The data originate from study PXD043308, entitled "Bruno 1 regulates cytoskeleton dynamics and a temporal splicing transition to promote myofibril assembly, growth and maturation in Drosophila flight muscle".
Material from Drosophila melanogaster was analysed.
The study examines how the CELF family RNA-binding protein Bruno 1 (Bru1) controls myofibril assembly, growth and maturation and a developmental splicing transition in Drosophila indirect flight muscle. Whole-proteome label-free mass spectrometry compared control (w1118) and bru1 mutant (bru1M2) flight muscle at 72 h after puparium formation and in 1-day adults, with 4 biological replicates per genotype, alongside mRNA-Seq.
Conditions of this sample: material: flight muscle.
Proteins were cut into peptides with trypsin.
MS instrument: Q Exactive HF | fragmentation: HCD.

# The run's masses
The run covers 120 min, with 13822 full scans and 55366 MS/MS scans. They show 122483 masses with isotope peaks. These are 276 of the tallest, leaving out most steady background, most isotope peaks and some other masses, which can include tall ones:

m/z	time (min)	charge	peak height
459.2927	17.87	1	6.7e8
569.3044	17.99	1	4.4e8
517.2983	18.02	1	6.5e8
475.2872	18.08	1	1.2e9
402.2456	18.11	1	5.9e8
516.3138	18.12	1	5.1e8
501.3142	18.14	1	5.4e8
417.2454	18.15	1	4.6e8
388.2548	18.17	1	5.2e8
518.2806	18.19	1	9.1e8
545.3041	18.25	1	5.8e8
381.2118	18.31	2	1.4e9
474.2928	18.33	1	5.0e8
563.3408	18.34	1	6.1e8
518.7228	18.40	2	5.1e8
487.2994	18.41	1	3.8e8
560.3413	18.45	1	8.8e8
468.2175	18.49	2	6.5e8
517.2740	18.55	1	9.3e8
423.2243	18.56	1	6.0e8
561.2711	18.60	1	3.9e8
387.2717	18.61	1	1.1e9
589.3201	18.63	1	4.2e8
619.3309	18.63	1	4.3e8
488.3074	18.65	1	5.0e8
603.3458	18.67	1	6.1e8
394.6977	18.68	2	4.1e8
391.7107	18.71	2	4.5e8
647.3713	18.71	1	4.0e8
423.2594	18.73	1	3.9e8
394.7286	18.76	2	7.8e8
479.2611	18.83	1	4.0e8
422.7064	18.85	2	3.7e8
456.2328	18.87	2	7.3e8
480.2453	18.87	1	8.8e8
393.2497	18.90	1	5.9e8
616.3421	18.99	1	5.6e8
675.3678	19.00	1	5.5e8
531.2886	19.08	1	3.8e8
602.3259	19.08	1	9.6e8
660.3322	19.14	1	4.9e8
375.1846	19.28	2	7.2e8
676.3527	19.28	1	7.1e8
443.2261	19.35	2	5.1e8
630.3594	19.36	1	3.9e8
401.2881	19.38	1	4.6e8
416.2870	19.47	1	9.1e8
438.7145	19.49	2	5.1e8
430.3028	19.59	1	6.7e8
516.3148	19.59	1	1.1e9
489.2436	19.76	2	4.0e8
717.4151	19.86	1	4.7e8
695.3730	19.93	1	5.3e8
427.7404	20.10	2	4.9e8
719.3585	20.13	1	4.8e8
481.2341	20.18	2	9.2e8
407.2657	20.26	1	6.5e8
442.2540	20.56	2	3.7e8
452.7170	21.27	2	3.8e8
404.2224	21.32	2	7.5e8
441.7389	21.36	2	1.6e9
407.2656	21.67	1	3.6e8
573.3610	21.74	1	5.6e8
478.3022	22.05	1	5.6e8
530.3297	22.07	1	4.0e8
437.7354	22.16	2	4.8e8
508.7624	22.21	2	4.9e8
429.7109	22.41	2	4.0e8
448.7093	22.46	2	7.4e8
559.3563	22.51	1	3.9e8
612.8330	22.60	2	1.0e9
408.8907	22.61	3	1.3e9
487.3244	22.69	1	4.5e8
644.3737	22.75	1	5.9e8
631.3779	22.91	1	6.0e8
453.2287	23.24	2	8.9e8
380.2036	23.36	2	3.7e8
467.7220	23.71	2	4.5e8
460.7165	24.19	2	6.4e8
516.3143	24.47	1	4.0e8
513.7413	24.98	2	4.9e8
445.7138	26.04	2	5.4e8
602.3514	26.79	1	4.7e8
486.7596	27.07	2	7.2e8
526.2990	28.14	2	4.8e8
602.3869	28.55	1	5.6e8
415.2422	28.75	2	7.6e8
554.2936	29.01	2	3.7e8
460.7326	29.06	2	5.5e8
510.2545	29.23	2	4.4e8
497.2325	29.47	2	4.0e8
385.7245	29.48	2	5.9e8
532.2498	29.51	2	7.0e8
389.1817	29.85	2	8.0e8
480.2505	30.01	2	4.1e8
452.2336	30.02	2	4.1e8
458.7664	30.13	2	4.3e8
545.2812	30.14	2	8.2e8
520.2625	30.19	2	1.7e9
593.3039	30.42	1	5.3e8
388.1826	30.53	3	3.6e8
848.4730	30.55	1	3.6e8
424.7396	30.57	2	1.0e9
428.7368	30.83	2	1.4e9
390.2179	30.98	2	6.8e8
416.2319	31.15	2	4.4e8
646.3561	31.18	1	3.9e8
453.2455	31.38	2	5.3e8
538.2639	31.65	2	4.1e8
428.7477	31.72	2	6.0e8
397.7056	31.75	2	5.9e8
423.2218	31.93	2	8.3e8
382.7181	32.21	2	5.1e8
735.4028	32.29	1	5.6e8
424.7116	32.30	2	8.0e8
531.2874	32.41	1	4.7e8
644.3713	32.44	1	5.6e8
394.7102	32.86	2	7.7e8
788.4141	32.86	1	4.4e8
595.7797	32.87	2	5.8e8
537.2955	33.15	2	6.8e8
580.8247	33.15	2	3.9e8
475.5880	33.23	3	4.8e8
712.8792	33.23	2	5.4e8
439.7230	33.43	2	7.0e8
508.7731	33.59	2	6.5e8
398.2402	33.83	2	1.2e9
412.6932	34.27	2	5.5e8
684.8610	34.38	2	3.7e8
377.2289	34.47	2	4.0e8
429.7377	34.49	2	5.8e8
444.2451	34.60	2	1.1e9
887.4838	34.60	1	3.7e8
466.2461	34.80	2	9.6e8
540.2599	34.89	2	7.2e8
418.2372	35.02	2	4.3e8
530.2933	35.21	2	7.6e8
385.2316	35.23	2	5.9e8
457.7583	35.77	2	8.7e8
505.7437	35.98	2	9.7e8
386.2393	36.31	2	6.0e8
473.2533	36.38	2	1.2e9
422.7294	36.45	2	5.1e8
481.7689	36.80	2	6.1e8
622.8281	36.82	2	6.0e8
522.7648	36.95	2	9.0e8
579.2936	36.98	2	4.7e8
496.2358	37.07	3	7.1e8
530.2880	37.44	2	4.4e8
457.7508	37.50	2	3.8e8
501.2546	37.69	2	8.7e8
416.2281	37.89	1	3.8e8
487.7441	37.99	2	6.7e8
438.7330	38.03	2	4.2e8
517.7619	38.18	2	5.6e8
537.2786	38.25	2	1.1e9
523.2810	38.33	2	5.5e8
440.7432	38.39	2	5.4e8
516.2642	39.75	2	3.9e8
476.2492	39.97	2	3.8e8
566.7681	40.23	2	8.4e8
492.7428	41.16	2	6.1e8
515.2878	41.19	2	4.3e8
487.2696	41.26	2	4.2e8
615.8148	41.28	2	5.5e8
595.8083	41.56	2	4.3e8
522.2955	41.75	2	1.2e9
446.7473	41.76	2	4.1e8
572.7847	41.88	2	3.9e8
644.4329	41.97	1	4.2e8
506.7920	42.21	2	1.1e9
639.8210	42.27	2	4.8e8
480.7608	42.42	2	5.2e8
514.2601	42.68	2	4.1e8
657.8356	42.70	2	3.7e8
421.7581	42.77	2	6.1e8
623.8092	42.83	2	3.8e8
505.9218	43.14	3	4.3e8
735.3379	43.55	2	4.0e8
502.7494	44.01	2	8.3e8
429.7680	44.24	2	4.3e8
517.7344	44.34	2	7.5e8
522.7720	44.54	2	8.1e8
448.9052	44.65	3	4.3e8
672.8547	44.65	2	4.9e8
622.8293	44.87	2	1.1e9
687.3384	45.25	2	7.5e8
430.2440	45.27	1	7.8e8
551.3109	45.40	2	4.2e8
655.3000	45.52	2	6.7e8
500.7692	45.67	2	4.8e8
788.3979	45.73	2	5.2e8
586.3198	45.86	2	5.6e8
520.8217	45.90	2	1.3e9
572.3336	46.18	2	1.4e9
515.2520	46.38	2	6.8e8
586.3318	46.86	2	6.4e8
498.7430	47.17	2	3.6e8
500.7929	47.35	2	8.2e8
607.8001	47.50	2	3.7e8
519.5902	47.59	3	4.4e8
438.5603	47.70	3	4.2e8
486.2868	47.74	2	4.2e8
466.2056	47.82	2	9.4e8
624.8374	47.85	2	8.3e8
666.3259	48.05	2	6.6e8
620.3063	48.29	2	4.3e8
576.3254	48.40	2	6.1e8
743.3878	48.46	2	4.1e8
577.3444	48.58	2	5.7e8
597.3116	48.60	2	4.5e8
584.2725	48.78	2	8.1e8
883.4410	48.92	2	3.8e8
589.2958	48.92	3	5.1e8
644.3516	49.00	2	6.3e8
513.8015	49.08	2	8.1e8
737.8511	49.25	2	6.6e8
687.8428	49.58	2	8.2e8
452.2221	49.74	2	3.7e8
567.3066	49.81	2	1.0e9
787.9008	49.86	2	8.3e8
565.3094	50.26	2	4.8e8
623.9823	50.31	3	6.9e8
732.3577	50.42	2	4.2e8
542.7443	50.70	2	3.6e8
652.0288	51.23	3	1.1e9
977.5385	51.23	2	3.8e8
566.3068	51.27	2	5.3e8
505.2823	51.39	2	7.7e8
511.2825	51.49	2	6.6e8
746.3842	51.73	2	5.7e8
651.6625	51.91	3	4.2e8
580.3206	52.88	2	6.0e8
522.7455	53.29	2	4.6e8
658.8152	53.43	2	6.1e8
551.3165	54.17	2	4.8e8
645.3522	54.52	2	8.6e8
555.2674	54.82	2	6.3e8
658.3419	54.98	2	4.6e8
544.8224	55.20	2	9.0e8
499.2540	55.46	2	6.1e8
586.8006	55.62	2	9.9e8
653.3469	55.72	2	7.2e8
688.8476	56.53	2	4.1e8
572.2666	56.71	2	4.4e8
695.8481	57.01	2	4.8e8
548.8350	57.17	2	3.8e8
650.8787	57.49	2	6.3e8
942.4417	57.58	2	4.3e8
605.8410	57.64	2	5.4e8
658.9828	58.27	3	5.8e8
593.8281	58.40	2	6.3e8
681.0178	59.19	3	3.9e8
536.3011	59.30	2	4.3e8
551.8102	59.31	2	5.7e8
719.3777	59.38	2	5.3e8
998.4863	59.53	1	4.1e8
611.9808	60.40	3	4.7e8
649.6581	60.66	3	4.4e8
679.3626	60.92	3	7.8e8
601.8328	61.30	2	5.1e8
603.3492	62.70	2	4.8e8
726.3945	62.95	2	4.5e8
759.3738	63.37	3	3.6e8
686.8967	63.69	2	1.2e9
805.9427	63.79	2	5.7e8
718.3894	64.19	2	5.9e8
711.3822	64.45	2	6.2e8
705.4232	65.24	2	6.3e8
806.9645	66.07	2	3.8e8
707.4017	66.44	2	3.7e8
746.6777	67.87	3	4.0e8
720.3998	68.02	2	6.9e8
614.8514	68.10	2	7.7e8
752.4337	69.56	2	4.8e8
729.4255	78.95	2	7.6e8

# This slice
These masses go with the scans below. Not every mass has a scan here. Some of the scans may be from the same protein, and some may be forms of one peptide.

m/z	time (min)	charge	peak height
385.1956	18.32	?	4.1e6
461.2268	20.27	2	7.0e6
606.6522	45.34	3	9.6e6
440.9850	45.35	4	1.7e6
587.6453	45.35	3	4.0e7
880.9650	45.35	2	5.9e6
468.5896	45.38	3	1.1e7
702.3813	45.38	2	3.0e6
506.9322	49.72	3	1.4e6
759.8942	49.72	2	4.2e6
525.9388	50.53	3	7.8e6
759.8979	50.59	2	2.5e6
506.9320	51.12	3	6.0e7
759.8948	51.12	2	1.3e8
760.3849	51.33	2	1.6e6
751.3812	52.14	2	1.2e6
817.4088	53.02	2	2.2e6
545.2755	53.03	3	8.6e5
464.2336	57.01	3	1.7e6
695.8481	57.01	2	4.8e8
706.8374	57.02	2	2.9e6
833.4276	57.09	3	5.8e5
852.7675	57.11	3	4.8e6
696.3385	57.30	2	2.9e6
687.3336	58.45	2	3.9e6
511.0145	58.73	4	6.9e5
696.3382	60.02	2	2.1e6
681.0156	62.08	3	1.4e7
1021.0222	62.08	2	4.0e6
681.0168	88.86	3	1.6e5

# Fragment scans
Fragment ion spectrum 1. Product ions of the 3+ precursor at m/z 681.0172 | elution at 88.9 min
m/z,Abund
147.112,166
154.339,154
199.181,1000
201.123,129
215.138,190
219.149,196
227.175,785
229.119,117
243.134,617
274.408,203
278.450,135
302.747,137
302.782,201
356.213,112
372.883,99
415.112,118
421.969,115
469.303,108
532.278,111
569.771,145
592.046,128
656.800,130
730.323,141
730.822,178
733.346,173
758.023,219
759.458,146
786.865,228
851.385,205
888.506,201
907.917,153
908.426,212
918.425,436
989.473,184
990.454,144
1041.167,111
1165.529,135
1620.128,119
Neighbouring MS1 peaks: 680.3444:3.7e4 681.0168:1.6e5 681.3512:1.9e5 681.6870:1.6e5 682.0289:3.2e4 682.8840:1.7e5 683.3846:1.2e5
Explained peaks: y1 +K (147.112), y5 (532.278), y8 +SGG (733.346), y10 +GQ (918.425), y11 +A (989.473), y14++ +ADH (656.800), y15++ +F (730.323), y16++ +I (786.865), y17++ +E (851.385), b2 +LL (227.175), b4 +IE (469.303), y2-NH3 (201.123), a2 (199.181), internal IE-CO (215.138), internal IE (243.134), y15++ isotope (730.822)
Leading candidate: LLIEIFADHAGQSGGGEQAK [99%]
From: Myosin heavy chain, muscle (Mhc, P05661)

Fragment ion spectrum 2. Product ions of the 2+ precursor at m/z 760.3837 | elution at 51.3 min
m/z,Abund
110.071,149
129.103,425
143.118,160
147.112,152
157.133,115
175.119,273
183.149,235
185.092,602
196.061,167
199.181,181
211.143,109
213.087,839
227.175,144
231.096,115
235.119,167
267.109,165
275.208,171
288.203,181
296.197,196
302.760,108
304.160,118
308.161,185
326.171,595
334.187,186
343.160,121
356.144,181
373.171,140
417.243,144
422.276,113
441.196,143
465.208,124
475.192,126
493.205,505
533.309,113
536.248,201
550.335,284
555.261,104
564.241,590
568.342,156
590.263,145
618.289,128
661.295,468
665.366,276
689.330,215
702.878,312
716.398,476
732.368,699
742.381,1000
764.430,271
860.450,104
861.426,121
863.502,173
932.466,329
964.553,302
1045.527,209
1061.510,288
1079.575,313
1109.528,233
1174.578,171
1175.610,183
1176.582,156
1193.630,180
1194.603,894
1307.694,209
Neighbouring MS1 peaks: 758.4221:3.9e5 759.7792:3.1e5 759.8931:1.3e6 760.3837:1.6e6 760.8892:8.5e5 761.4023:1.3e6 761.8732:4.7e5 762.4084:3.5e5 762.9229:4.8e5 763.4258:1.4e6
Explained peaks: y1 +K (147.112), y2 +K (275.208), y3 +F (422.276), y4 +Q (550.335), y5 +D (665.366), y6 +V (764.430), y7 +V (863.502), y8 +T (964.553), y9 +D (1079.575), y10 +N(+0.98) (1194.603), y11 +L (1307.694), y12++ +P (702.878), b2 +DP (213.087), b3 +L (326.171), b4 +N(+0.98) (441.196), y1-H2O (129.103), y4-NH3 (533.309), y10-H2O (1176.582), b3-H2O (308.161), a2 (185.092), internal VDQ (343.160)
Leading candidate: DPLN(+0.98)DTVVDQFKK [99%]
From: Myosin heavy chain, muscle (Mhc, P05661)

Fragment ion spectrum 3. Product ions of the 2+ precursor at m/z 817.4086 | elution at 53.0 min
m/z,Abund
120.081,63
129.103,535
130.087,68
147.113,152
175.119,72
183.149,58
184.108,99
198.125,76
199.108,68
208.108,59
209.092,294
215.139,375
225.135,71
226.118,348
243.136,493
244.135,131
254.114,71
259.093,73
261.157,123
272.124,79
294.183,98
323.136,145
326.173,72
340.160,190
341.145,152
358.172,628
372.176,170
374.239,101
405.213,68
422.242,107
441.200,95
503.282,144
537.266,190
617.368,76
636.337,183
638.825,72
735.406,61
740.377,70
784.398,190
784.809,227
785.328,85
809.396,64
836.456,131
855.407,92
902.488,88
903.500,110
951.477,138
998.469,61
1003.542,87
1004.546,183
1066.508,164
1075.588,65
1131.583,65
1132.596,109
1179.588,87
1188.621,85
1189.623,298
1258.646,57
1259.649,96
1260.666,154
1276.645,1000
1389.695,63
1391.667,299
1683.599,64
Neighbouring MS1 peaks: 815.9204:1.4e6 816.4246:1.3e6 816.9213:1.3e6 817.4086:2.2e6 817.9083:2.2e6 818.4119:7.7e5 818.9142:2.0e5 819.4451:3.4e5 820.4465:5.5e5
Explained peaks: y1 +K (147.113), y2 +F (294.183), y3 +Q (422.242), y4 +D (537.266), y5 +V (636.337), y6 +V (735.406), y7 +T (836.456), y8 +D (951.477), y9 +N(+0.98) (1066.508), y10 +L (1179.588), y11 +P (1276.645), y11++ (638.825), y12 +D (1391.667), b3 +NKD (358.172), b9 (998.469), y1-H2O (129.103), y1-NH3 (130.087), y3-NH3 (405.213), y11-H2O (1258.646), b2-H2O (225.135), b2-NH3 (226.118), b3-H2O (340.160), b3-NH3 (341.145), b8-H2O++ (441.200), internal DPL (326.173), Imm-F (120.081)
Leading candidate: NKDPLN(+0.98)DTVVDQFK [99%]
From: Myosin heavy chain, muscle (Mhc, P05661)

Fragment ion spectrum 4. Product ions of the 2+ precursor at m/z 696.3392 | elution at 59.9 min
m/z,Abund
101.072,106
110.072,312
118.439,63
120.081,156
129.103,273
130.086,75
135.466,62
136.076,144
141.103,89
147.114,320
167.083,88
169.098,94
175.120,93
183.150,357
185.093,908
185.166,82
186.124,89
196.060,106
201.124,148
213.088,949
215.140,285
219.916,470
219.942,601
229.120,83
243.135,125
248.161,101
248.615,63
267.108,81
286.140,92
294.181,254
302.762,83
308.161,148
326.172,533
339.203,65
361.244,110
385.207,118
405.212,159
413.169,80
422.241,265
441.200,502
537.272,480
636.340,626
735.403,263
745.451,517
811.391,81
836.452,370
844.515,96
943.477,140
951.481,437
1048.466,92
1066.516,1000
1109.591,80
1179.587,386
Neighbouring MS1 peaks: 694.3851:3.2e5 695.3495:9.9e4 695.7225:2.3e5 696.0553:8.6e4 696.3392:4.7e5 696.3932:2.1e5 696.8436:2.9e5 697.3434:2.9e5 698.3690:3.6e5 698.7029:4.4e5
Compared with scan 2, the neutral mass is about 128.09 Da lighter. The peaks in common include that scan's b2, b3, b4 and y1. Moved by the same mass: that scan's y3 to 294.181 (y2 here), y4 to 422.241 (y3 here), y5 to 537.272 (y4 here), y6 to 636.340 (y5 here), y7 to 735.403 (y6 here).
Explained peaks: y1 +K (147.114), y2 +F (294.181), y3 +Q (422.241), y4 +D (537.272), y5 +V (636.340), y6 +V (735.403), y7 +T (836.452), y8 +D (951.481), y9 +N(+0.98) (1066.516), y10 +L (1179.587), b2 +DP (213.088), b3 +L (326.172), b4 +N(+0.98) (441.200), y1-H2O (129.103), y1-NH3 (130.086), y3-NH3 (405.212), b3-H2O (308.161), a2 (185.093), internal TV (201.124), internal LN(+0.98) (229.120), Imm-Q (101.072), Imm-F (120.081)
Leading candidate: DPLN(+0.98)DTVVDQFK [99%]
From: Myosin heavy chain, muscle (Mhc, P05661)

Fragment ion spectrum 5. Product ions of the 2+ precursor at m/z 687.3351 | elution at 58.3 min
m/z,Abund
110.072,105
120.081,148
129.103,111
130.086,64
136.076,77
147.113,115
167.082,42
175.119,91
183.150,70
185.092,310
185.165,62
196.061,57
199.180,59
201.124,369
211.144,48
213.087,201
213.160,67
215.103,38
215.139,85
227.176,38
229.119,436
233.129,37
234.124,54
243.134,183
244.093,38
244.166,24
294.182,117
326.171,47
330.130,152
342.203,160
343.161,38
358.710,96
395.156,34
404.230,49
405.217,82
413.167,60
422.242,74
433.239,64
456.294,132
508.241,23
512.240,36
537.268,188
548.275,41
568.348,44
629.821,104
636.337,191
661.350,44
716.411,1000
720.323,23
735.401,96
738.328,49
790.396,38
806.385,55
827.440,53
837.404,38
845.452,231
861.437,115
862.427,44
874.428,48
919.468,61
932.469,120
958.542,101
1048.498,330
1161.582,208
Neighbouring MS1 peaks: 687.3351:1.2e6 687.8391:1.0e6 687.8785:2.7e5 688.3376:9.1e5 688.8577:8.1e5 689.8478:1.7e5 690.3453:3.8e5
Against scan 4, this peptide measures about 18.01 Da lighter. Recurring here: that scan's b2, b3, y1, y2, y3, y4, y5 and y6. Moved by the same mass: scan 4's y9 to 1048.498, y10 to 1161.582.
Explained peaks: y1 +K (147.113), y2 +F (294.182), y3 +Q (422.242), y4 +D (537.268), y5 +V (636.337), y6 +V (735.401), y9 +N(-17.03)DT (1048.498), y10 +L (1161.582), y11++ +P (629.821), b2 +DP (213.087), b3 +L (326.171), b7 (738.328), b8 +V (837.404), y1-H2O (129.103), y1-NH3 (130.086), y3-H2O (404.230), y3-NH3 (405.217), b7-H2O (720.323), a2 (185.092), internal VDQ (343.161), internal N(-17.03)DTV (413.167), Imm-F (120.081)
Leading candidate: DPLN(-17.03)DTVVDQFK [70%]
From: Myosin heavy chain, muscle (Mhc, P05661), if the peptide is right

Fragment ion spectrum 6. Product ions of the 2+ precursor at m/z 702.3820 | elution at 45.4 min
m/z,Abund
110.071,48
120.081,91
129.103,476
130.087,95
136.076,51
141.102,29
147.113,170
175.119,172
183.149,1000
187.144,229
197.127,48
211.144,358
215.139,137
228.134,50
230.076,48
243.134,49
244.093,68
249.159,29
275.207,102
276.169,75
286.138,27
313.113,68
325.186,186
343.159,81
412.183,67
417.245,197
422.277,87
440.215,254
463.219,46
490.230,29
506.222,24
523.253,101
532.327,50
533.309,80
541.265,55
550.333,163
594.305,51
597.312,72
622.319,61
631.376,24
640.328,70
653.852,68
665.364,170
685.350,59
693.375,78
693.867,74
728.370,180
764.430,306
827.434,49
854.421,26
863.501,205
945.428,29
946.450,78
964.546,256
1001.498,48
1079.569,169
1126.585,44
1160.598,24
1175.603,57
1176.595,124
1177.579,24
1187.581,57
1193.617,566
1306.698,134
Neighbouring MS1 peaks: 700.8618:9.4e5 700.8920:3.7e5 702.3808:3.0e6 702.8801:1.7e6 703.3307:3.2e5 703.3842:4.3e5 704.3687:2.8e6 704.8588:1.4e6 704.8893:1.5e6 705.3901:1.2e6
Relative to scan 2, the neutral mass is about 116.00 Da lighter. Recurring here: that scan's y2, y3, y4, y5, y6, y7, y8 and y9. Moved by the same mass: scan 2's b4 to 325.186 (b3 here).
Explained peaks: y1 +K (147.113), y2 +K (275.207), y3 +F (422.277), y4 +Q (550.333), y5 +D (665.364), y6 +V (764.430), y7 +V (863.501), y8 +T (964.546), y9 +D (1079.569), y10 +N (1193.617), y10++ (597.312), y11 +L (1306.698), y11++ (653.852), b2 +PL (211.144), b3 +N (325.186), b4 +D (440.215), b5 +T (541.265), b6 +V (640.328), b8 +VD (854.421), y1-H2O (129.103), y1-NH3 (130.087), y4-H2O (532.327), y4-NH3 (533.309), y10-H2O (1175.603), y10-NH3 (1176.595), b5-H2O (523.253), b6-H2O (622.319), a2 (183.149), prec-H2O++ (693.375), prec-NH3++ (693.867), internal LN (228.134), internal ND (230.076), internal DQ (244.093), internal FK (276.169), internal LND (343.159), internal VDQF (490.230), Imm-F (120.081)
Leading candidate: PLNDTVVDQFKK [99%]
From: Myosin heavy chain, muscle (Mhc, P05661)

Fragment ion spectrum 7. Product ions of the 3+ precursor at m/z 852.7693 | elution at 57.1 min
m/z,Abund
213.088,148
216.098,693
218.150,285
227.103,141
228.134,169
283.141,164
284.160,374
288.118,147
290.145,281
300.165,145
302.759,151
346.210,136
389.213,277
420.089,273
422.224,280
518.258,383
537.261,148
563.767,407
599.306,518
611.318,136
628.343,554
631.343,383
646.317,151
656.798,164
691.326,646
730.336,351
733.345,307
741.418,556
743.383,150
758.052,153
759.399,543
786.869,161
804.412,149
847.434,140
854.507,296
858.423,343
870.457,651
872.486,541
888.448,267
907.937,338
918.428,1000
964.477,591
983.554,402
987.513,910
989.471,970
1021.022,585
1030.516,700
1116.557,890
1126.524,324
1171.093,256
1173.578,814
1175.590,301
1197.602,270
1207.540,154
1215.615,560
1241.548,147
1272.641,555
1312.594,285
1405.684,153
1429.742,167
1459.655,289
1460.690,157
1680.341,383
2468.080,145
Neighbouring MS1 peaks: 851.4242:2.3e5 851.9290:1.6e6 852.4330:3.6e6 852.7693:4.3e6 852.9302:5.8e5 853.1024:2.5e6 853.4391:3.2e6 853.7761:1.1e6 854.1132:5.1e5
Explained peaks: y2 +AK (218.150), y3 +Q (346.210), y7 (646.317), y8 +S (733.345), y10 +GQ (918.428), y11 +A (989.471), y12 +H (1126.524), y12++ (563.767), y13 +D (1241.548), y14 +A (1312.594), y14++ (656.798), y15 +F (1459.655), y15++ (730.336), y16++ +I (786.869), y18++ +IE (907.937), y19++ +L (964.477), y20++ +L (1021.022), y22++ +NK(+58.01) (1171.093), b2 +SQ (216.098), b5-H2O (611.318)
Leading candidate: SQNK(+58.01)LLIEIFADHAGQSGGGEQAK [40%]
From: Myosin heavy chain, muscle (Mhc, P05661), if the peptide is right

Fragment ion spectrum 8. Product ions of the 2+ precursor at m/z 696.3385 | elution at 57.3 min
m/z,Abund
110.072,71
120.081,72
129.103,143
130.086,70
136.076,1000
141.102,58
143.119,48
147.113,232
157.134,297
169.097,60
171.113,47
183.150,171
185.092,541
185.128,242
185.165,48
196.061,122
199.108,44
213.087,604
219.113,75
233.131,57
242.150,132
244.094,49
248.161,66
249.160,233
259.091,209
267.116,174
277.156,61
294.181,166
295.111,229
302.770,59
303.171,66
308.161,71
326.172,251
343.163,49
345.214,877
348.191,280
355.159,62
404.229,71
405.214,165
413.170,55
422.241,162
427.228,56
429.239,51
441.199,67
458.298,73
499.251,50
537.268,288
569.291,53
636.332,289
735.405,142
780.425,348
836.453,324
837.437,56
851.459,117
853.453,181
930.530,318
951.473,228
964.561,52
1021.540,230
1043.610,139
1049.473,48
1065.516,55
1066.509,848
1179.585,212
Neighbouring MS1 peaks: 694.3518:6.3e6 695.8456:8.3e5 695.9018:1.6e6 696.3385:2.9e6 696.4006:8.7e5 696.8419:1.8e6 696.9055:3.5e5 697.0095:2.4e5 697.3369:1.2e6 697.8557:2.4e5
The same precursor as scan 4, but 3 min earlier. Recurring here: scan 4's y3, y4, y5, y6, y7, y8, y9 and y10.
Explained peaks: y1 +K (147.113), y2 +F (294.181), y3 +Q (422.241), y4 +D (537.268), y5 +V (636.332), y6 +V (735.405), y7 +T (836.453), y8 +D (951.473), y9 +N(+0.98) (1066.509), y10 +L (1179.585), b2 +DP (213.087), b3 +L (326.172), b4 +N(+0.98) (441.199), y1-H2O (129.103), y1-NH3 (130.086), y2-NH3 (277.156), y3-H2O (404.229), y3-NH3 (405.214), y9-NH3 (1049.473), b3-H2O (308.161), a2 (185.092), internal DQ (244.094), internal VDQ (343.163), Imm-F (120.081)
Leading candidate: DPLN(+0.98)DTVVDQFK [99%]
From: Myosin heavy chain, muscle (Mhc, P05661)

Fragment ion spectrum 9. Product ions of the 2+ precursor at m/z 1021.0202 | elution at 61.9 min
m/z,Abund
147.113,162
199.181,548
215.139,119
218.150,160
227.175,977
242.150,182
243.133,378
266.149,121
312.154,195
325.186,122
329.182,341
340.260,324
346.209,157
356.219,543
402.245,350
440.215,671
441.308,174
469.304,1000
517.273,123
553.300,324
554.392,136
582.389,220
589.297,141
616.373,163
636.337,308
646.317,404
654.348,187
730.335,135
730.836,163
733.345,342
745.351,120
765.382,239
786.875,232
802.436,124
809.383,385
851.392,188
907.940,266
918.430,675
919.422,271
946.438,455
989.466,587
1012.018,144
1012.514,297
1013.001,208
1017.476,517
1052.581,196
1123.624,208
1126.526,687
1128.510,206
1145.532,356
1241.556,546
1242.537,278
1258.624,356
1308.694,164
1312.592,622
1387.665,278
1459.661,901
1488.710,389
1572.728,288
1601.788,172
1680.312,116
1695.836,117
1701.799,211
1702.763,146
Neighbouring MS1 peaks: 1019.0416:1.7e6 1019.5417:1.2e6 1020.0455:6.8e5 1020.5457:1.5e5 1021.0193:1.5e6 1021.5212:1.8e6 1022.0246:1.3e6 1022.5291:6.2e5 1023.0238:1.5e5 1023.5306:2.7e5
The same neutral mass as scan 1, at another charge, but 27 min earlier. Recurring here: that scan's b4, y1, y8, y10, y11, y15++, y16++ and y17++.
Explained peaks: y1 +K (147.113), y2 +A (218.150), y3 +Q (346.209), y6 +GGE (589.297), y7 +G (646.317), y8 +S (733.345), y10 +GQ (918.430), y11 +A (989.466), y12 +H (1126.526), y13 +D (1241.556), y14 +A (1312.592), y15 +F (1459.661), y15++ (730.335), y16++ +I (786.875), y17 +E (1701.799), y17++ (851.392), y18++ +I (907.940), b2 +LL (227.175), b3 +I (340.260), b4 +E (469.304), b5 +I (582.389), b9 (1052.581), b10 +A (1123.624), b12 +GQ (1308.694), b17 (1695.836), y3-NH3 (329.182), a2 (199.181), a4 (441.308), a5 (554.392), prec-H2O++ (1012.018), prec-NH3++ (1012.514), internal IE-CO (215.139), internal IE (243.133), internal LIE (356.219), y15++ isotope (730.836)
Leading candidate: LLIEIFADHAGQSGGGEQAK [99%]
From: Myosin heavy chain, muscle (Mhc, P05661)

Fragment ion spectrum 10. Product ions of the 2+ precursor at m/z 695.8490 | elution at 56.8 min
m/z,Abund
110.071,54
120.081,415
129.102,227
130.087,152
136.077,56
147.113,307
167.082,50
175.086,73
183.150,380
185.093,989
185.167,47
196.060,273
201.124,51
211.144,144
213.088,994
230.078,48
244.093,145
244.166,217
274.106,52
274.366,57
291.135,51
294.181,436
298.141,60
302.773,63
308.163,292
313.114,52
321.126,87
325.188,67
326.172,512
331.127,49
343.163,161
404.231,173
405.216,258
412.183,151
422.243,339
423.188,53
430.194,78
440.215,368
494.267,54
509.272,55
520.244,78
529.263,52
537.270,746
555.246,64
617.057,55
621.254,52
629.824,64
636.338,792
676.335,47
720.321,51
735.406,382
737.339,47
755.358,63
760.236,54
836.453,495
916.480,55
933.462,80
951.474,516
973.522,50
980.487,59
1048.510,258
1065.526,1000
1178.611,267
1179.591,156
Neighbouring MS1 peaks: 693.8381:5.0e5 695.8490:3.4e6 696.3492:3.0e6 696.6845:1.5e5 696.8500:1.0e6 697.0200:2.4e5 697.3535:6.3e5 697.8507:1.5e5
Compared with scan 8, this peptide measures about 0.98 Da lighter. Recurring here: that scan's y1, y2, y3, y4, y5, y6, y7 and y8. Shifted by that mass: that scan's b4 to 440.215, y9 to 1065.526, y10 to 1178.611.
Explained peaks: y1 +K (147.113), y2 +F (294.181), y3 +Q (422.243), y4 +D (537.270), y5 +V (636.338), y6 +V (735.406), y7 +T (836.453), y8 +D (951.474), y9 +N (1065.526), y10 +L (1178.611), b2 +DP (213.088), b3 +L (326.172), b4 +N (440.215), b5 +D (555.246), b7 +TV (755.358), y1-H2O (129.102), y1-NH3 (130.087), y3-H2O (404.231), y3-NH3 (405.216), y4-NH3 (520.244), y8-H2O (933.462), y11-NH3++ (629.824), b3-H2O (308.163), b4-NH3 (423.188), a2 (185.093), internal PL-CO (183.150), internal TV (201.124), internal PL (211.144), internal ND (230.078), internal DQ (244.093), internal NDT-H2O (313.114), internal PLN (325.188), internal NDT (331.127), internal LND (343.163), internal NDTV (430.194), Imm-F (120.081)
Leading candidate: DPLNDTVVDQFK [99%]
From: Myosin heavy chain, muscle (Mhc, P05661)

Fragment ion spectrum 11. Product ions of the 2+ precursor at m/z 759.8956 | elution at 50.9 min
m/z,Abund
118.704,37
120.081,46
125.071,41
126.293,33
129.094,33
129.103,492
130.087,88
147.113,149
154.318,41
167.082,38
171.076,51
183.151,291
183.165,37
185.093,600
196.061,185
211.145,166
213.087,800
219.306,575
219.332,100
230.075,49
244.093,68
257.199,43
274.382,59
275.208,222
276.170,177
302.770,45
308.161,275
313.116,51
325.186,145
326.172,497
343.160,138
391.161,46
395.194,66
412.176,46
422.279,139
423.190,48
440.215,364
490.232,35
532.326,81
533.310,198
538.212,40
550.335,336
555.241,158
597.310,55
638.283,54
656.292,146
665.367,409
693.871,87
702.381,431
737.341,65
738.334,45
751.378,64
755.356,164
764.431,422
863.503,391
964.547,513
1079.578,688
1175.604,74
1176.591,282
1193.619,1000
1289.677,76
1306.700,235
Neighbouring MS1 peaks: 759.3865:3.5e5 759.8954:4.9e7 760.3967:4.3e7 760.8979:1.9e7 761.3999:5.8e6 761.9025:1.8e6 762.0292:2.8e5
Relative to scan 2, this peptide measures about 0.98 Da lighter. Recurring here: that scan's y2, y3, y4, y5, y6, y7, y8 and y9. Shifted by that mass, divided by the ion's charge: that scan's b4 to 440.215, y10 to 1193.619, y11 to 1306.700, y12++ to 702.381.
Explained peaks: y1 +K (147.113), y2 +K (275.208), y3 +F (422.279), y4 +Q (550.335), y5 +D (665.367), y6 +V (764.431), y7 +V (863.503), y8 +T (964.547), y9 +D (1079.578), y10 +N (1193.619), y10++ (597.310), y11 +L (1306.700), y12++ +P (702.381), b2 +DP (213.087), b3 +L (326.172), b4 +N (440.215), b5 +D (555.241), b6 +T (656.292), b7 +V (755.356), y1-H2O (129.103), y1-NH3 (130.087), y2-H2O (257.199), y4-H2O (532.326), y4-NH3 (533.310), y10-H2O (1175.604), y10-NH3 (1176.591), y11-NH3 (1289.677), y12-NH3++ (693.871), b3-H2O (308.161), b4-NH3 (423.190), b5-NH3 (538.212), b6-H2O (638.283), b7-H2O (737.341), b7-NH3 (738.334), a2 (185.093), prec-NH3++ (751.378), internal PL-CO (183.151), internal PL (211.145), internal ND (230.075), internal DQ (244.093), internal FK (276.170), internal PLN (325.186), internal LND (343.160), internal DQF (391.161), internal VDQF (490.232), Imm-F (120.081)
Leading candidate: DPLNDTVVDQFKK [99%]
From: Myosin heavy chain, muscle (Mhc, P05661)

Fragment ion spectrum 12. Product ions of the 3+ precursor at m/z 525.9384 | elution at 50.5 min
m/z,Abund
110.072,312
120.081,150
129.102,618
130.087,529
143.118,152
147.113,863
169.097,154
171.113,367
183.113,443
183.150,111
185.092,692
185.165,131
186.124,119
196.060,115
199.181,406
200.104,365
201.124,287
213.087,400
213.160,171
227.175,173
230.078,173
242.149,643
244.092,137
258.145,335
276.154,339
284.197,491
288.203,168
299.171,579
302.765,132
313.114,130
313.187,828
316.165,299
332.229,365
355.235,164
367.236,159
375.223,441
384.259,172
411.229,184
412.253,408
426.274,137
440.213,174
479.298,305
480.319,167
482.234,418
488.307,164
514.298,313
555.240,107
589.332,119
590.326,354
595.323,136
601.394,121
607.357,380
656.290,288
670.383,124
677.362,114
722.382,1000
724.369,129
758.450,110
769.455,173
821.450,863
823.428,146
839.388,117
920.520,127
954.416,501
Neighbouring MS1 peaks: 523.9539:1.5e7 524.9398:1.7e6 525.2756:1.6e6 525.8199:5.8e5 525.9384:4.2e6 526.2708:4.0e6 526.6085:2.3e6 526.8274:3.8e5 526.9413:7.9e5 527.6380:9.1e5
Compared with scan 11, this peptide measures about 57.02 Da heavier. Shared peaks include that scan's b2, b4, b5, b6 and y1. Shifted by that mass: scan 11's y2 to 332.229, y3 to 479.298, y4 to 607.357, y5 to 722.382, y6 to 821.450.
Explained peaks: y1 +K (147.113), y2 +K(+57.02) (332.229), y3 +F (479.298), y4 +Q (607.357), y5 +D (722.382), y6 +V (821.450), y6++ (411.229), y7 +V (920.520), b2 +DP (213.087), b4 +LN (440.213), b5 +D (555.240), b6 +T (656.290), y1-H2O (129.102), y1-NH3 (130.087), y4-NH3 (590.326), a2 (185.092), Imm-F (120.081)
Leading candidate: DPLNDTVVDQFK(+57.02)K [90%]
From: Myosin heavy chain, muscle (Mhc, P05661)

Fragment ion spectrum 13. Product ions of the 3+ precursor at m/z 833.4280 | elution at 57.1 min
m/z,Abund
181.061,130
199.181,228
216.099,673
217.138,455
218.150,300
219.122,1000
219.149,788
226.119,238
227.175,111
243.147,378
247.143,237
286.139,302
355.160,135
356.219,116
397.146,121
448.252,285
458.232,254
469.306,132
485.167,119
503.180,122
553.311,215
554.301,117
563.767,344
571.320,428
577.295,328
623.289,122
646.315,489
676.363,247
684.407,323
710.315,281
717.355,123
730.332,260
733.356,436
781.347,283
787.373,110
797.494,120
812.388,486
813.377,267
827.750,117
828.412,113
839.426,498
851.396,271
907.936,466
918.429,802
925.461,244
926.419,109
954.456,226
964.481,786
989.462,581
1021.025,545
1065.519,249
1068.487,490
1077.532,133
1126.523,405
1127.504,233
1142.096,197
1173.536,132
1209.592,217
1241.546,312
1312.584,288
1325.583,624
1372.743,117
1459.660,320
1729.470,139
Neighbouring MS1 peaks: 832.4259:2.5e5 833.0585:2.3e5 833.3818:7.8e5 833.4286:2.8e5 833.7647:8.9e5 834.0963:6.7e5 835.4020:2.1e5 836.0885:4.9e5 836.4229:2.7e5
Against scan 1, the neutral mass is about 457.23 Da heavier. Recurring here: that scan's y8, y10, y11, y15++ and y17++. Shifted by that mass: scan 1's b2 to 684.407 (b6 here).
Explained peaks: y2 +AK (218.150), y7 (646.315), y8 +S (733.356), y10 +GQ (918.429), y11 +A (989.462), y12 +H (1126.523), y12++ (563.767), y13 +D (1241.546), y14 +A (1312.584), y15 +F (1459.660), y15++ (730.332), y17++ +EI (851.396), y18++ +I (907.936), y19++ +L (964.481), y20++ +L (1021.025), y22++ +NK (1142.096), b2 +SQ (216.099), b4 +NK (458.232), b5 +L (571.320), b6 +L (684.407), b7 +I (797.494), b12 (1372.743), b5-H2O (553.311), b5-NH3 (554.301), prec-NH3+++ (827.750), internal LL-CO (199.181), internal LL (227.175), internal NK (243.147), internal LIE (356.219), internal LLIE (469.306)
Leading candidate: SQNKLLIEIFADHAGQSGGGEQAK [99%]
From: Myosin heavy chain, muscle (Mhc, P05661)

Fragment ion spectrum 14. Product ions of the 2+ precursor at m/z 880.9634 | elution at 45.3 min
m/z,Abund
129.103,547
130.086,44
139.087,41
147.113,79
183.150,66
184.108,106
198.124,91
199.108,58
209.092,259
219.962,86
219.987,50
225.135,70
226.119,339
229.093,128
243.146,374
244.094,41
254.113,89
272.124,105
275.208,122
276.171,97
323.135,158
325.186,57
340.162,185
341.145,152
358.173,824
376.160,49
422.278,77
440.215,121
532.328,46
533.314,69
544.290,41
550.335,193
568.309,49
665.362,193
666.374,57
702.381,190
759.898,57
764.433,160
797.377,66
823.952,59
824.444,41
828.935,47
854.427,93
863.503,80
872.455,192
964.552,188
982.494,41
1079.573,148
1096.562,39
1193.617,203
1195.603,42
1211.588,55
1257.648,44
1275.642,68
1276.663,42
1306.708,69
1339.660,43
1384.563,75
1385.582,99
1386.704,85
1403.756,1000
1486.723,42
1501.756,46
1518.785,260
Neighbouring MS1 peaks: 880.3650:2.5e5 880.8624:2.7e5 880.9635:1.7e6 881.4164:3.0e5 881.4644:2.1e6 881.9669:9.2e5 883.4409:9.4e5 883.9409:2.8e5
Relative to scan 11, this peptide measures about 242.14 Da heavier. Shared peaks include scan 11's y5, y6, y7, y8, y9, y10, y11 and y12++. Shifted by that mass: that scan's b3 to 568.309 (b5 here), b5 to 797.377 (b7 here).
Explained peaks: y1 +K (147.113), y2 +K (275.208), y3 +F (422.278), y4 +Q (550.335), y5 +D (665.362), y6 +V (764.433), y7 +V (863.503), y8 +T (964.552), y9 +D (1079.573), y10 +N (1193.617), y11 +L (1306.708), y12 +P (1403.756), y12++ (702.381), y13 +D (1518.785), y13++ (759.898), y14++ +K (823.952), b2 +NK (243.146), b3 +D (358.173), b5 +PL (568.309), b7 +ND (797.377), b10 +TVV (1096.562), b11 +D (1211.588), b12 +Q (1339.660), b13 +F (1486.723), y1-H2O (129.103), y1-NH3 (130.086), y4-H2O (532.328), y4-NH3 (533.314), y13-NH3 (1501.756), b2-H2O (225.135), b2-NH3 (226.119), b3-H2O (340.162), b3-NH3 (341.145), prec-NH3++ (872.455), internal DQ (244.094), internal FK (276.171), internal PLN (325.186), internal DPLN (440.215)
Leading candidate: NKDPLNDTVVDQFKK [99%]
From: Myosin heavy chain, muscle (Mhc, P05661)

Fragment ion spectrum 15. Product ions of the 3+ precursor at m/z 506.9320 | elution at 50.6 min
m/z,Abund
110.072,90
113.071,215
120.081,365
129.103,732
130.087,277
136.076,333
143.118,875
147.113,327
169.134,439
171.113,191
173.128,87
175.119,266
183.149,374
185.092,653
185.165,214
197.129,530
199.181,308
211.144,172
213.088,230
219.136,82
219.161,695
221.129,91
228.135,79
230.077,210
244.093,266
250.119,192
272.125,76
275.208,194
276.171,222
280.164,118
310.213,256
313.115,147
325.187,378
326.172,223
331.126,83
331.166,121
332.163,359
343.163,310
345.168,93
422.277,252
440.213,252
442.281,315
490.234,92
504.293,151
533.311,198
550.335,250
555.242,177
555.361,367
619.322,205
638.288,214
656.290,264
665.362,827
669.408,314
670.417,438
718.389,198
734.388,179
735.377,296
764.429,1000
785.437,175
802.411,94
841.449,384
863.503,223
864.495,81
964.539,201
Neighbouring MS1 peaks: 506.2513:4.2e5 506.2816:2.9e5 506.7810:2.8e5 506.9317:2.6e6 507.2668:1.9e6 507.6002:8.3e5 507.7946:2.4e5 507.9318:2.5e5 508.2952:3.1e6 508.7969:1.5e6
Same neutral mass as scan 11, in a different charge state and at about the same time. Recurring here: that scan's y1, y2, y3, y4, y5, y6, y7 and y8.
Explained peaks: y1 +K (147.113), y2 +K (275.208), y3 +F (422.277), y4 +Q (550.335), y5 +D (665.362), y6 +V (764.429), y7 +V (863.503), y8 +T (964.539), b2 +DP (213.088), b3 +L (326.172), b4 +N (440.213), b5 +D (555.242), b6 +T (656.290), y1-H2O (129.103), y1-NH3 (130.087), y4-NH3 (533.311), a2 (185.092), internal NDT-H2O (313.115), internal PLN (325.187), internal NDT (331.126), internal LND (343.163), Imm-F (120.081)
Leading candidate: DPLNDTVVDQFKK [98%]
From: Myosin heavy chain, muscle (Mhc, P05661)

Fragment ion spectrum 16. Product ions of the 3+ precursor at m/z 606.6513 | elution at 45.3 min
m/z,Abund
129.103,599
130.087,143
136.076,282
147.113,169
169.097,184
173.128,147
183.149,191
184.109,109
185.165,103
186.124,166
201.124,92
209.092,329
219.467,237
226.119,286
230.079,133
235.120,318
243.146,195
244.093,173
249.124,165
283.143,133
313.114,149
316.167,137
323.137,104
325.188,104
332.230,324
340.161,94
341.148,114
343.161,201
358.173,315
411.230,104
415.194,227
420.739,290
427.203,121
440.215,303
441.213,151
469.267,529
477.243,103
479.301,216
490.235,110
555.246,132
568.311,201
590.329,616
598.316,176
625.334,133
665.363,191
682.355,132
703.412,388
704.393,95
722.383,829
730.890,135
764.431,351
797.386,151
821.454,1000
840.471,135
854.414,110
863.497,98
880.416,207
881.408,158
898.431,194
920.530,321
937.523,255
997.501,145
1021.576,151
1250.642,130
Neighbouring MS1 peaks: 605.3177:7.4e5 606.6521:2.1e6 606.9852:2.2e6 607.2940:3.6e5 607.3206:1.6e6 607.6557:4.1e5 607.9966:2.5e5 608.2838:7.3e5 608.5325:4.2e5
Explained peaks: -
Leading candidate: not identified

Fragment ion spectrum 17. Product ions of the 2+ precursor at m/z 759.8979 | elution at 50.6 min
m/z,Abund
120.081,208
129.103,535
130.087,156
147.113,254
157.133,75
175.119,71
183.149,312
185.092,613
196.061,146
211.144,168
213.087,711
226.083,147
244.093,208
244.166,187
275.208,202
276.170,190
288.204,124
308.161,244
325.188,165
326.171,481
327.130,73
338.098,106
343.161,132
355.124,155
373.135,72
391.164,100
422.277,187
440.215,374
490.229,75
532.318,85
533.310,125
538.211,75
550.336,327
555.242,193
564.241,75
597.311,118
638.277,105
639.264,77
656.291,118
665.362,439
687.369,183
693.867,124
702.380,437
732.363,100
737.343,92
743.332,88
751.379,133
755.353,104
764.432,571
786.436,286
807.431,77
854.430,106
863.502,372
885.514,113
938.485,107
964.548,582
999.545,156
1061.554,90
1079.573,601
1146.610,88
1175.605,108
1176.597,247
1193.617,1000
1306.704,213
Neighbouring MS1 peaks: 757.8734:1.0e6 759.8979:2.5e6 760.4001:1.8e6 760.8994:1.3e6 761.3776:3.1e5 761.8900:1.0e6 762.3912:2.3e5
Same precursor as scan 11 and at about the same time. Recurring here: scan 11's y6, y7, y8, y9, y10, y10++, y11 and y12++.
Explained peaks: y1 +K (147.113), y2 +K (275.208), y3 +F (422.277), y4 +Q (550.336), y5 +D (665.362), y6 +V (764.432), y7 +V (863.502), y8 +T (964.548), y9 +D (1079.573), y10 +N (1193.617), y10++ (597.311), y11 +L (1306.704), y12++ +P (702.380), b2 +DP (213.087), b3 +L (326.171), b4 +N (440.215), b5 +D (555.242), b6 +T (656.291), b7 +V (755.353), b8 +V (854.430), y1-H2O (129.103), y1-NH3 (130.087), y4-NH3 (533.310), y10-H2O (1175.605), y10-NH3 (1176.597), y12-NH3++ (693.867), b3-H2O (308.161), b5-NH3 (538.211), b6-H2O (638.277), b6-NH3 (639.264), b7-H2O (737.343), a2 (185.092), prec-NH3++ (751.379), internal PL-CO (183.149), internal PL (211.144), internal DQ (244.093), internal FK (276.170), internal PLN (325.188), internal LND (343.161), internal DQF (391.164), internal VDQF (490.229), Imm-F (120.081)
Leading candidate: DPLNDTVVDQFKK [99%]
From: Myosin heavy chain, muscle (Mhc, P05661)

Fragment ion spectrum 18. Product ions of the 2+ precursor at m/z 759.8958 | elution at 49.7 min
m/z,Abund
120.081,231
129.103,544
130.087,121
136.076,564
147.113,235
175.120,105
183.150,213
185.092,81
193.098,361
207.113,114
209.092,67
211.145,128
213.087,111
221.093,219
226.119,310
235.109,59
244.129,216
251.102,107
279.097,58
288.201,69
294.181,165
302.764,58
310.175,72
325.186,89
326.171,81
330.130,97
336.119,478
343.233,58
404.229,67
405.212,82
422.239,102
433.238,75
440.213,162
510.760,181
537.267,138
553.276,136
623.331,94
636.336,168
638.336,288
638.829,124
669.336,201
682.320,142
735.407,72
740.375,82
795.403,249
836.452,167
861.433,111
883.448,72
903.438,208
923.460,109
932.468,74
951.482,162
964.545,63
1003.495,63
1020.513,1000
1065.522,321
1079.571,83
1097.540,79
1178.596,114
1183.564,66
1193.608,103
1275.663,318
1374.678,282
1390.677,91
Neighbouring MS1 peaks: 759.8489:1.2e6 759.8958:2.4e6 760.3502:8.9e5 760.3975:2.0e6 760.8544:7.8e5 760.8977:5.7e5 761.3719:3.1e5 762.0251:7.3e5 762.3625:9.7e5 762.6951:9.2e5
Against scan 10, the neutral mass is about 128.09 Da heavier. Shared peaks include scan 10's y3, y4, y5, y6, y7, y8, y9 and y10. Moved by the same mass: scan 10's b7 to 883.448 (b8 here).
Explained peaks: y1 +K (147.113), y2 +F (294.181), y3 +Q (422.239), y4 +D (537.267), y5 +V (636.336), y6 +V (735.407), y7 +T (836.452), y8 +D (951.482), y9 +N (1065.522), y10 +L (1178.596), y11 +P (1275.663), y11++ (638.336), y12 +D (1390.677), b2 +KD (244.129), b8 (883.448), b10 +VD (1097.540), y1-H2O (129.103), y1-NH3 (130.087), y3-H2O (404.229), y3-NH3 (405.212), b2-H2O (226.119), internal PLN (325.186), internal DPL (326.171), internal DPLN (440.213), Imm-F (120.081)
Leading candidate: KDPLNDTVVDQFK [99%]
From: Myosin heavy chain, muscle (Mhc, P05661)

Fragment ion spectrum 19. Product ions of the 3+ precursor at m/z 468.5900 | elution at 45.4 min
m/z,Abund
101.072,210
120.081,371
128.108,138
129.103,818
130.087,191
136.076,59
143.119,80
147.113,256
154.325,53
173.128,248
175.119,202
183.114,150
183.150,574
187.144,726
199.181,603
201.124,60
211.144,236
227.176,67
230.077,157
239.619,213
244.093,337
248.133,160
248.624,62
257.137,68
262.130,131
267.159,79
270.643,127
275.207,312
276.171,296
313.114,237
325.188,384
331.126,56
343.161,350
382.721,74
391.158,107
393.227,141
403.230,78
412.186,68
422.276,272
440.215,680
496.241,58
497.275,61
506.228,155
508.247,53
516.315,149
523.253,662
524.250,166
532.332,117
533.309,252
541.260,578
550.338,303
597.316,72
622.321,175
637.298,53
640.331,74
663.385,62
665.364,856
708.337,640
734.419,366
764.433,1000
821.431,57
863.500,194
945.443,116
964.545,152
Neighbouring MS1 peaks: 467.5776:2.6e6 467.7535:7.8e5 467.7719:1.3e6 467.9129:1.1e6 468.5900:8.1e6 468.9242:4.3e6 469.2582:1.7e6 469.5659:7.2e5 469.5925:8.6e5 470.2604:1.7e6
The same neutral mass as scan 6, at another charge and at about the same time. The peaks in common include scan 6's y2, y3, y4, y5, y6, y7, y8 and y10++.
Explained peaks: y1 +K (147.113), y2 +K (275.207), y3 +F (422.276), y4 +Q (550.338), y5 +D (665.364), y6 +V (764.433), y6++ (382.721), y7 +V (863.500), y8 +T (964.545), y10++ +ND (597.316), b2 +PL (211.144), b3 +N (325.188), b4 +D (440.215), b5 +T (541.260), b6 +V (640.331), y1-H2O (129.103), y1-NH3 (130.087), y4-NH3 (533.309), y4-NH3++ (267.159), b5-H2O (523.253), b6-H2O (622.321), a2 (183.150), internal TV-CO (173.128), internal TV-H2O (183.114), internal TV (201.124), internal ND (230.077), internal DQ (244.093), internal FK (276.171), internal NDT-H2O (313.114), internal NDT (331.126), internal LND (343.161), Imm-Q (101.072), Imm-F (120.081)
Leading candidate: PLNDTVVDQFKK [99%]
From: Myosin heavy chain, muscle (Mhc, P05661)

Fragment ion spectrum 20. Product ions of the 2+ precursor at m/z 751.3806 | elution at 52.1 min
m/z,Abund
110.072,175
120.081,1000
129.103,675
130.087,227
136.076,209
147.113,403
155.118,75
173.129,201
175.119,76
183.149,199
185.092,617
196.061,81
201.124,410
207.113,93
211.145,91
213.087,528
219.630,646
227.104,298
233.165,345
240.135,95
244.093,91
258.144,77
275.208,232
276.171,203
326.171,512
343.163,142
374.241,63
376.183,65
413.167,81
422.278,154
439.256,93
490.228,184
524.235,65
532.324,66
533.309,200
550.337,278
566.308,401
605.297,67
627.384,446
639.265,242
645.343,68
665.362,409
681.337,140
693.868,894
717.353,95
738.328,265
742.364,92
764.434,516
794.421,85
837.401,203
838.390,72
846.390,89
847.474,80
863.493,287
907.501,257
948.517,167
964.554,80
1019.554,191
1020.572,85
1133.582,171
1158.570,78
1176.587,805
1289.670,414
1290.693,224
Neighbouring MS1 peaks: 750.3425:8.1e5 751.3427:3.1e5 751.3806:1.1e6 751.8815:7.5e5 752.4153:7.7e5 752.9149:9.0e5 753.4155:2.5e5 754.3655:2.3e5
Against scan 15, this peptide measures about 17.03 Da lighter. The peaks in common include that scan's y1, y2, y3, y4, y5, y6, y7 and y8. Shifted by that mass: that scan's b6 to 639.265.
Explained peaks: y1 +K (147.113), y2 +K (275.208), y3 +F (422.278), y4 +Q (550.337), y5 +D (665.362), y6 +V (764.434), y7 +V (863.493), y8 +T (964.554), y10 +N(-17.03)D (1176.587), y11 +L (1289.670), y11++ (645.343), y12++ +P (693.868), b2 +DP (213.087), b3 +L (326.171), b6 +N(-17.03)DT (639.265), b7 +V (738.328), b8 +V (837.401), y1-H2O (129.103), y1-NH3 (130.087), y4-H2O (532.324), y4-NH3 (533.309), y10-H2O (1158.570), a2 (185.092), prec-H2O++ (742.364), internal TV-CO (173.129), internal PL-CO (183.149), internal TV (201.124), internal PL (211.145), internal DQ (244.093), internal FK (276.171), internal VDQ (343.163), internal N(-17.03)DTV (413.167), internal VDQF (490.228), internal PLN(-17.03)DT (524.235), Imm-F (120.081)
Leading candidate: DPLN(-17.03)DTVVDQFKK [75%]
From: Myosin heavy chain, muscle (Mhc, P05661), if the peptide is right

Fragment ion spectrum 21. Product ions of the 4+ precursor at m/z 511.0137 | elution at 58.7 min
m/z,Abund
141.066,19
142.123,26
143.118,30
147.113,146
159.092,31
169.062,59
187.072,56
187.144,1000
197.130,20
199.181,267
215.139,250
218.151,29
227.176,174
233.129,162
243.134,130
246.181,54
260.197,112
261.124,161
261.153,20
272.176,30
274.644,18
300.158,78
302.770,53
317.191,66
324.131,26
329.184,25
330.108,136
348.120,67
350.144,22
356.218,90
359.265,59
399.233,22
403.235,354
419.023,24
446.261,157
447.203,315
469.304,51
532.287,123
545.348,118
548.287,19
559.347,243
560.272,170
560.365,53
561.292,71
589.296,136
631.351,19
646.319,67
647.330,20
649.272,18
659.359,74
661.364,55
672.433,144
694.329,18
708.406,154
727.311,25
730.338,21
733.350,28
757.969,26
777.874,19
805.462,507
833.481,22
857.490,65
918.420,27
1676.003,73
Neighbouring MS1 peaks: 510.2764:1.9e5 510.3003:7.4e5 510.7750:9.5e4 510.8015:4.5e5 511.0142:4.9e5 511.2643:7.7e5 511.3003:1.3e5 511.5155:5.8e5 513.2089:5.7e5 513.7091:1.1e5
The same neutral mass as scan 9, in a different charge state, but 3 min earlier. The peaks in common include that scan's b2, b4, y1, y2, y6, y7, y8 and y15++.
Explained peaks: y1 +K (147.113), y2 +A (218.151), y6 (589.296), y7 +G (646.319), y8 +S (733.350), y15++ (730.338), b2 +LL (227.176), b4 +IE (469.304), y3-NH3 (329.184), y16-H2O++ (777.874), a2 (199.181)
Leading candidate: LLIEIFADHAGQSGGGEQAK [90%]
From: Myosin heavy chain, muscle (Mhc, P05661)
Probable co-eluting peptide: TLPYWIVK, 2+, precursor 510.30. Ions: b2 (215.139), y2 (246.181), y3 (359.265), y4 (545.348), y5 (708.406), y6 (805.462)

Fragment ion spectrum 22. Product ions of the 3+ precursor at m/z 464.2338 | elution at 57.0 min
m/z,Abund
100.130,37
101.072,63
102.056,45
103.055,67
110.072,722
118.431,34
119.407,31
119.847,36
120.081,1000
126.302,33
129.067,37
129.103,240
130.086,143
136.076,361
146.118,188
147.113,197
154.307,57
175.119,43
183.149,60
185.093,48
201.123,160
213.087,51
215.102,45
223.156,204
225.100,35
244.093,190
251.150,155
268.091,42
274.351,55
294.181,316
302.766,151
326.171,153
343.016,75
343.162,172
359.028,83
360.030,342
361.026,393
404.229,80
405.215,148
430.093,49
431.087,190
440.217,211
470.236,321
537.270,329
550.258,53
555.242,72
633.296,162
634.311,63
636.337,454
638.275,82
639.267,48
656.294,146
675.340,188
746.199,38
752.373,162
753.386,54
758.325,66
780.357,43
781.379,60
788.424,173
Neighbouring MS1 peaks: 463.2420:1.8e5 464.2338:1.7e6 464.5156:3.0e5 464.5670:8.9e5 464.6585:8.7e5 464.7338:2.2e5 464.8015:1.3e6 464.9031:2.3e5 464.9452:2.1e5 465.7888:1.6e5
Same neutral mass as scan 10, at another charge and at about the same time. The peaks in common include scan 10's b2, b3, b4, b5, y1, y2, y4 and y5.
Explained peaks: y1 +K (147.113), y2 +F (294.181), y4 +DQ (537.270), y5 +V (636.337), b2 +DP (213.087), b3 +L (326.171), b4 +N (440.217), b5 +D (555.242), b6 +T (656.294), y1-H2O (129.103), y1-NH3 (130.086), y3-H2O (404.229), y3-NH3 (405.215), b6-H2O (638.275), b6-NH3 (639.267), a2 (185.093), internal LND (343.162), Imm-Q (101.072), Imm-F (120.081)
Leading candidate: DPLNDTVVDQFK [99%]
From: Myosin heavy chain, muscle (Mhc, P05661)

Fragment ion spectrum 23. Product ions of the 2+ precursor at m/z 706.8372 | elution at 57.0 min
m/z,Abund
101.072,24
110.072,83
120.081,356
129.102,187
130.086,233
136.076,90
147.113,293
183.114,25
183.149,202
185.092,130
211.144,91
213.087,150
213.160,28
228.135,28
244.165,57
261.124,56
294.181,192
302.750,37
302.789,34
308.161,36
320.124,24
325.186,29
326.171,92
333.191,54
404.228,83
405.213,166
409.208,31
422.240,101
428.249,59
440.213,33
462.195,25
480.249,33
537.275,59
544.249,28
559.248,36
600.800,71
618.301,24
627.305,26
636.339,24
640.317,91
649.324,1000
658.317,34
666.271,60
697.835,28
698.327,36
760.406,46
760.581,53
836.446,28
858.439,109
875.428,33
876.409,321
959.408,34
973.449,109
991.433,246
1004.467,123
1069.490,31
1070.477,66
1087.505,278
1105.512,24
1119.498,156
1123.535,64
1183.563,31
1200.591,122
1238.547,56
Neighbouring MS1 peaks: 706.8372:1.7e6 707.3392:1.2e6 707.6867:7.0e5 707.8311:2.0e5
Against scan 10, the neutral mass is about 21.98 Da heavier. Recurring here: scan 10's b3, b4, y1, y2, y3, y4, y5 and y7. Moved by the same mass: that scan's y8 to 973.449, y9 to 1087.505, y10 to 1200.591.
Explained peaks: y1 +K (147.113), y2 +F (294.181), y3 +Q (422.240), y4 +D (537.275), y5 +V (636.339), y7 +TV (836.446), y8 +D(+21.98) (973.449), y9 +N (1087.505), y9++ (544.249), y10 +L (1200.591), y10++ (600.800), y11++ +P (649.324), b2 +DP (213.087), b3 +L (326.171), b4 +N (440.213), b8 (876.409), b9 +D (991.433), b10 +Q (1119.498), y1-H2O (129.102), y1-NH3 (130.086), y3-H2O (404.228), y3-NH3 (405.213), y9-H2O (1069.490), y9-NH3 (1070.477), y10-NH3 (1183.563), y11-H2O++ (640.317), b3-H2O (308.161), a2 (185.092), prec-H2O++ (697.835), prec-NH3++ (698.327), internal PL-CO (183.149), internal PL (211.144), internal LN (228.135), internal PLN (325.186), internal PLND(+21.98) (462.195), Imm-Q (101.072), Imm-F (120.081)
Leading candidate: DPLNDTVVDQFK with a sodium ion in place of a proton (+21.982 Da) (unlocalised) [90%]
From: Myosin heavy chain, muscle (Mhc, P05661)

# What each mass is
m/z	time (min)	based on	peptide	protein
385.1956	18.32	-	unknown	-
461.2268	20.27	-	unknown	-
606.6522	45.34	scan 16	unknown	-
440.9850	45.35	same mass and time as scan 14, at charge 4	NKDPLNDTVVDQFKK	Mhc
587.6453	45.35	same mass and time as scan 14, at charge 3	NKDPLNDTVVDQFKK	Mhc
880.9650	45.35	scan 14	NKDPLNDTVVDQFKK	Mhc
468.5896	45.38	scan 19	PLNDTVVDQFKK	Mhc
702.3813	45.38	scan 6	PLNDTVVDQFKK	Mhc
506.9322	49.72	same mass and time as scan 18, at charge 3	KDPLNDTVVDQFK	Mhc
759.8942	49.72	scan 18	KDPLNDTVVDQFK	Mhc
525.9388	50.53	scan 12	DPLNDTVVDQFK(+57.02)K	Mhc
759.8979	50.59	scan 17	DPLNDTVVDQFKK	Mhc
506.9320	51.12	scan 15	DPLNDTVVDQFKK	Mhc
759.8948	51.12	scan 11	DPLNDTVVDQFKK	Mhc
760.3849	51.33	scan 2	DPLN(+0.98)DTVVDQFKK	Mhc
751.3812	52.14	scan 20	DPLN(-17.03)DTVVDQFKK (uncertain)	Mhc, if the peptide is right
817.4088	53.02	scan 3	NKDPLN(+0.98)DTVVDQFK	Mhc
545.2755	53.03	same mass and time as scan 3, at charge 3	NKDPLN(+0.98)DTVVDQFK	Mhc
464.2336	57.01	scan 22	DPLNDTVVDQFK	Mhc
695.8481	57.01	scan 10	DPLNDTVVDQFK	Mhc
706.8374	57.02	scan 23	DPLNDTVVDQFK with a sodium ion in place of a proton (+21.982 Da) (unlocalised)	Mhc
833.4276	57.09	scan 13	SQNKLLIEIFADHAGQSGGGEQAK	Mhc
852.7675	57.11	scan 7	SQNK(+58.01)LLIEIFADHAGQSGGGEQAK (only a guess)	Mhc, if the peptide is right
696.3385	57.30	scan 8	DPLN(+0.98)DTVVDQFK	Mhc
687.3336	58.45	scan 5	DPLN(-17.03)DTVVDQFK (uncertain)	Mhc, if the peptide is right
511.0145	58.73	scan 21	LLIEIFADHAGQSGGGEQAK	Mhc
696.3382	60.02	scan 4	DPLN(+0.98)DTVVDQFK	Mhc
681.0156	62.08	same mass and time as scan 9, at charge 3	LLIEIFADHAGQSGGGEQAK	Mhc
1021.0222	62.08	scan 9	LLIEIFADHAGQSGGGEQAK	Mhc
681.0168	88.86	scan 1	LLIEIFADHAGQSGGGEQAK	Mhc

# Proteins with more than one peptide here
- Scans 1, 2, 3, 4, 6, 8, 9, 10, 11, 12, 13, 14, 15, 17, 18, 19, 21, 22 and 23: 8 peptides of Myosin heavy chain, muscle (Mhc, P05661). These scans cover residues 597-635 of its 1962 residues. Scans 5, 7 and 20 may belong here too.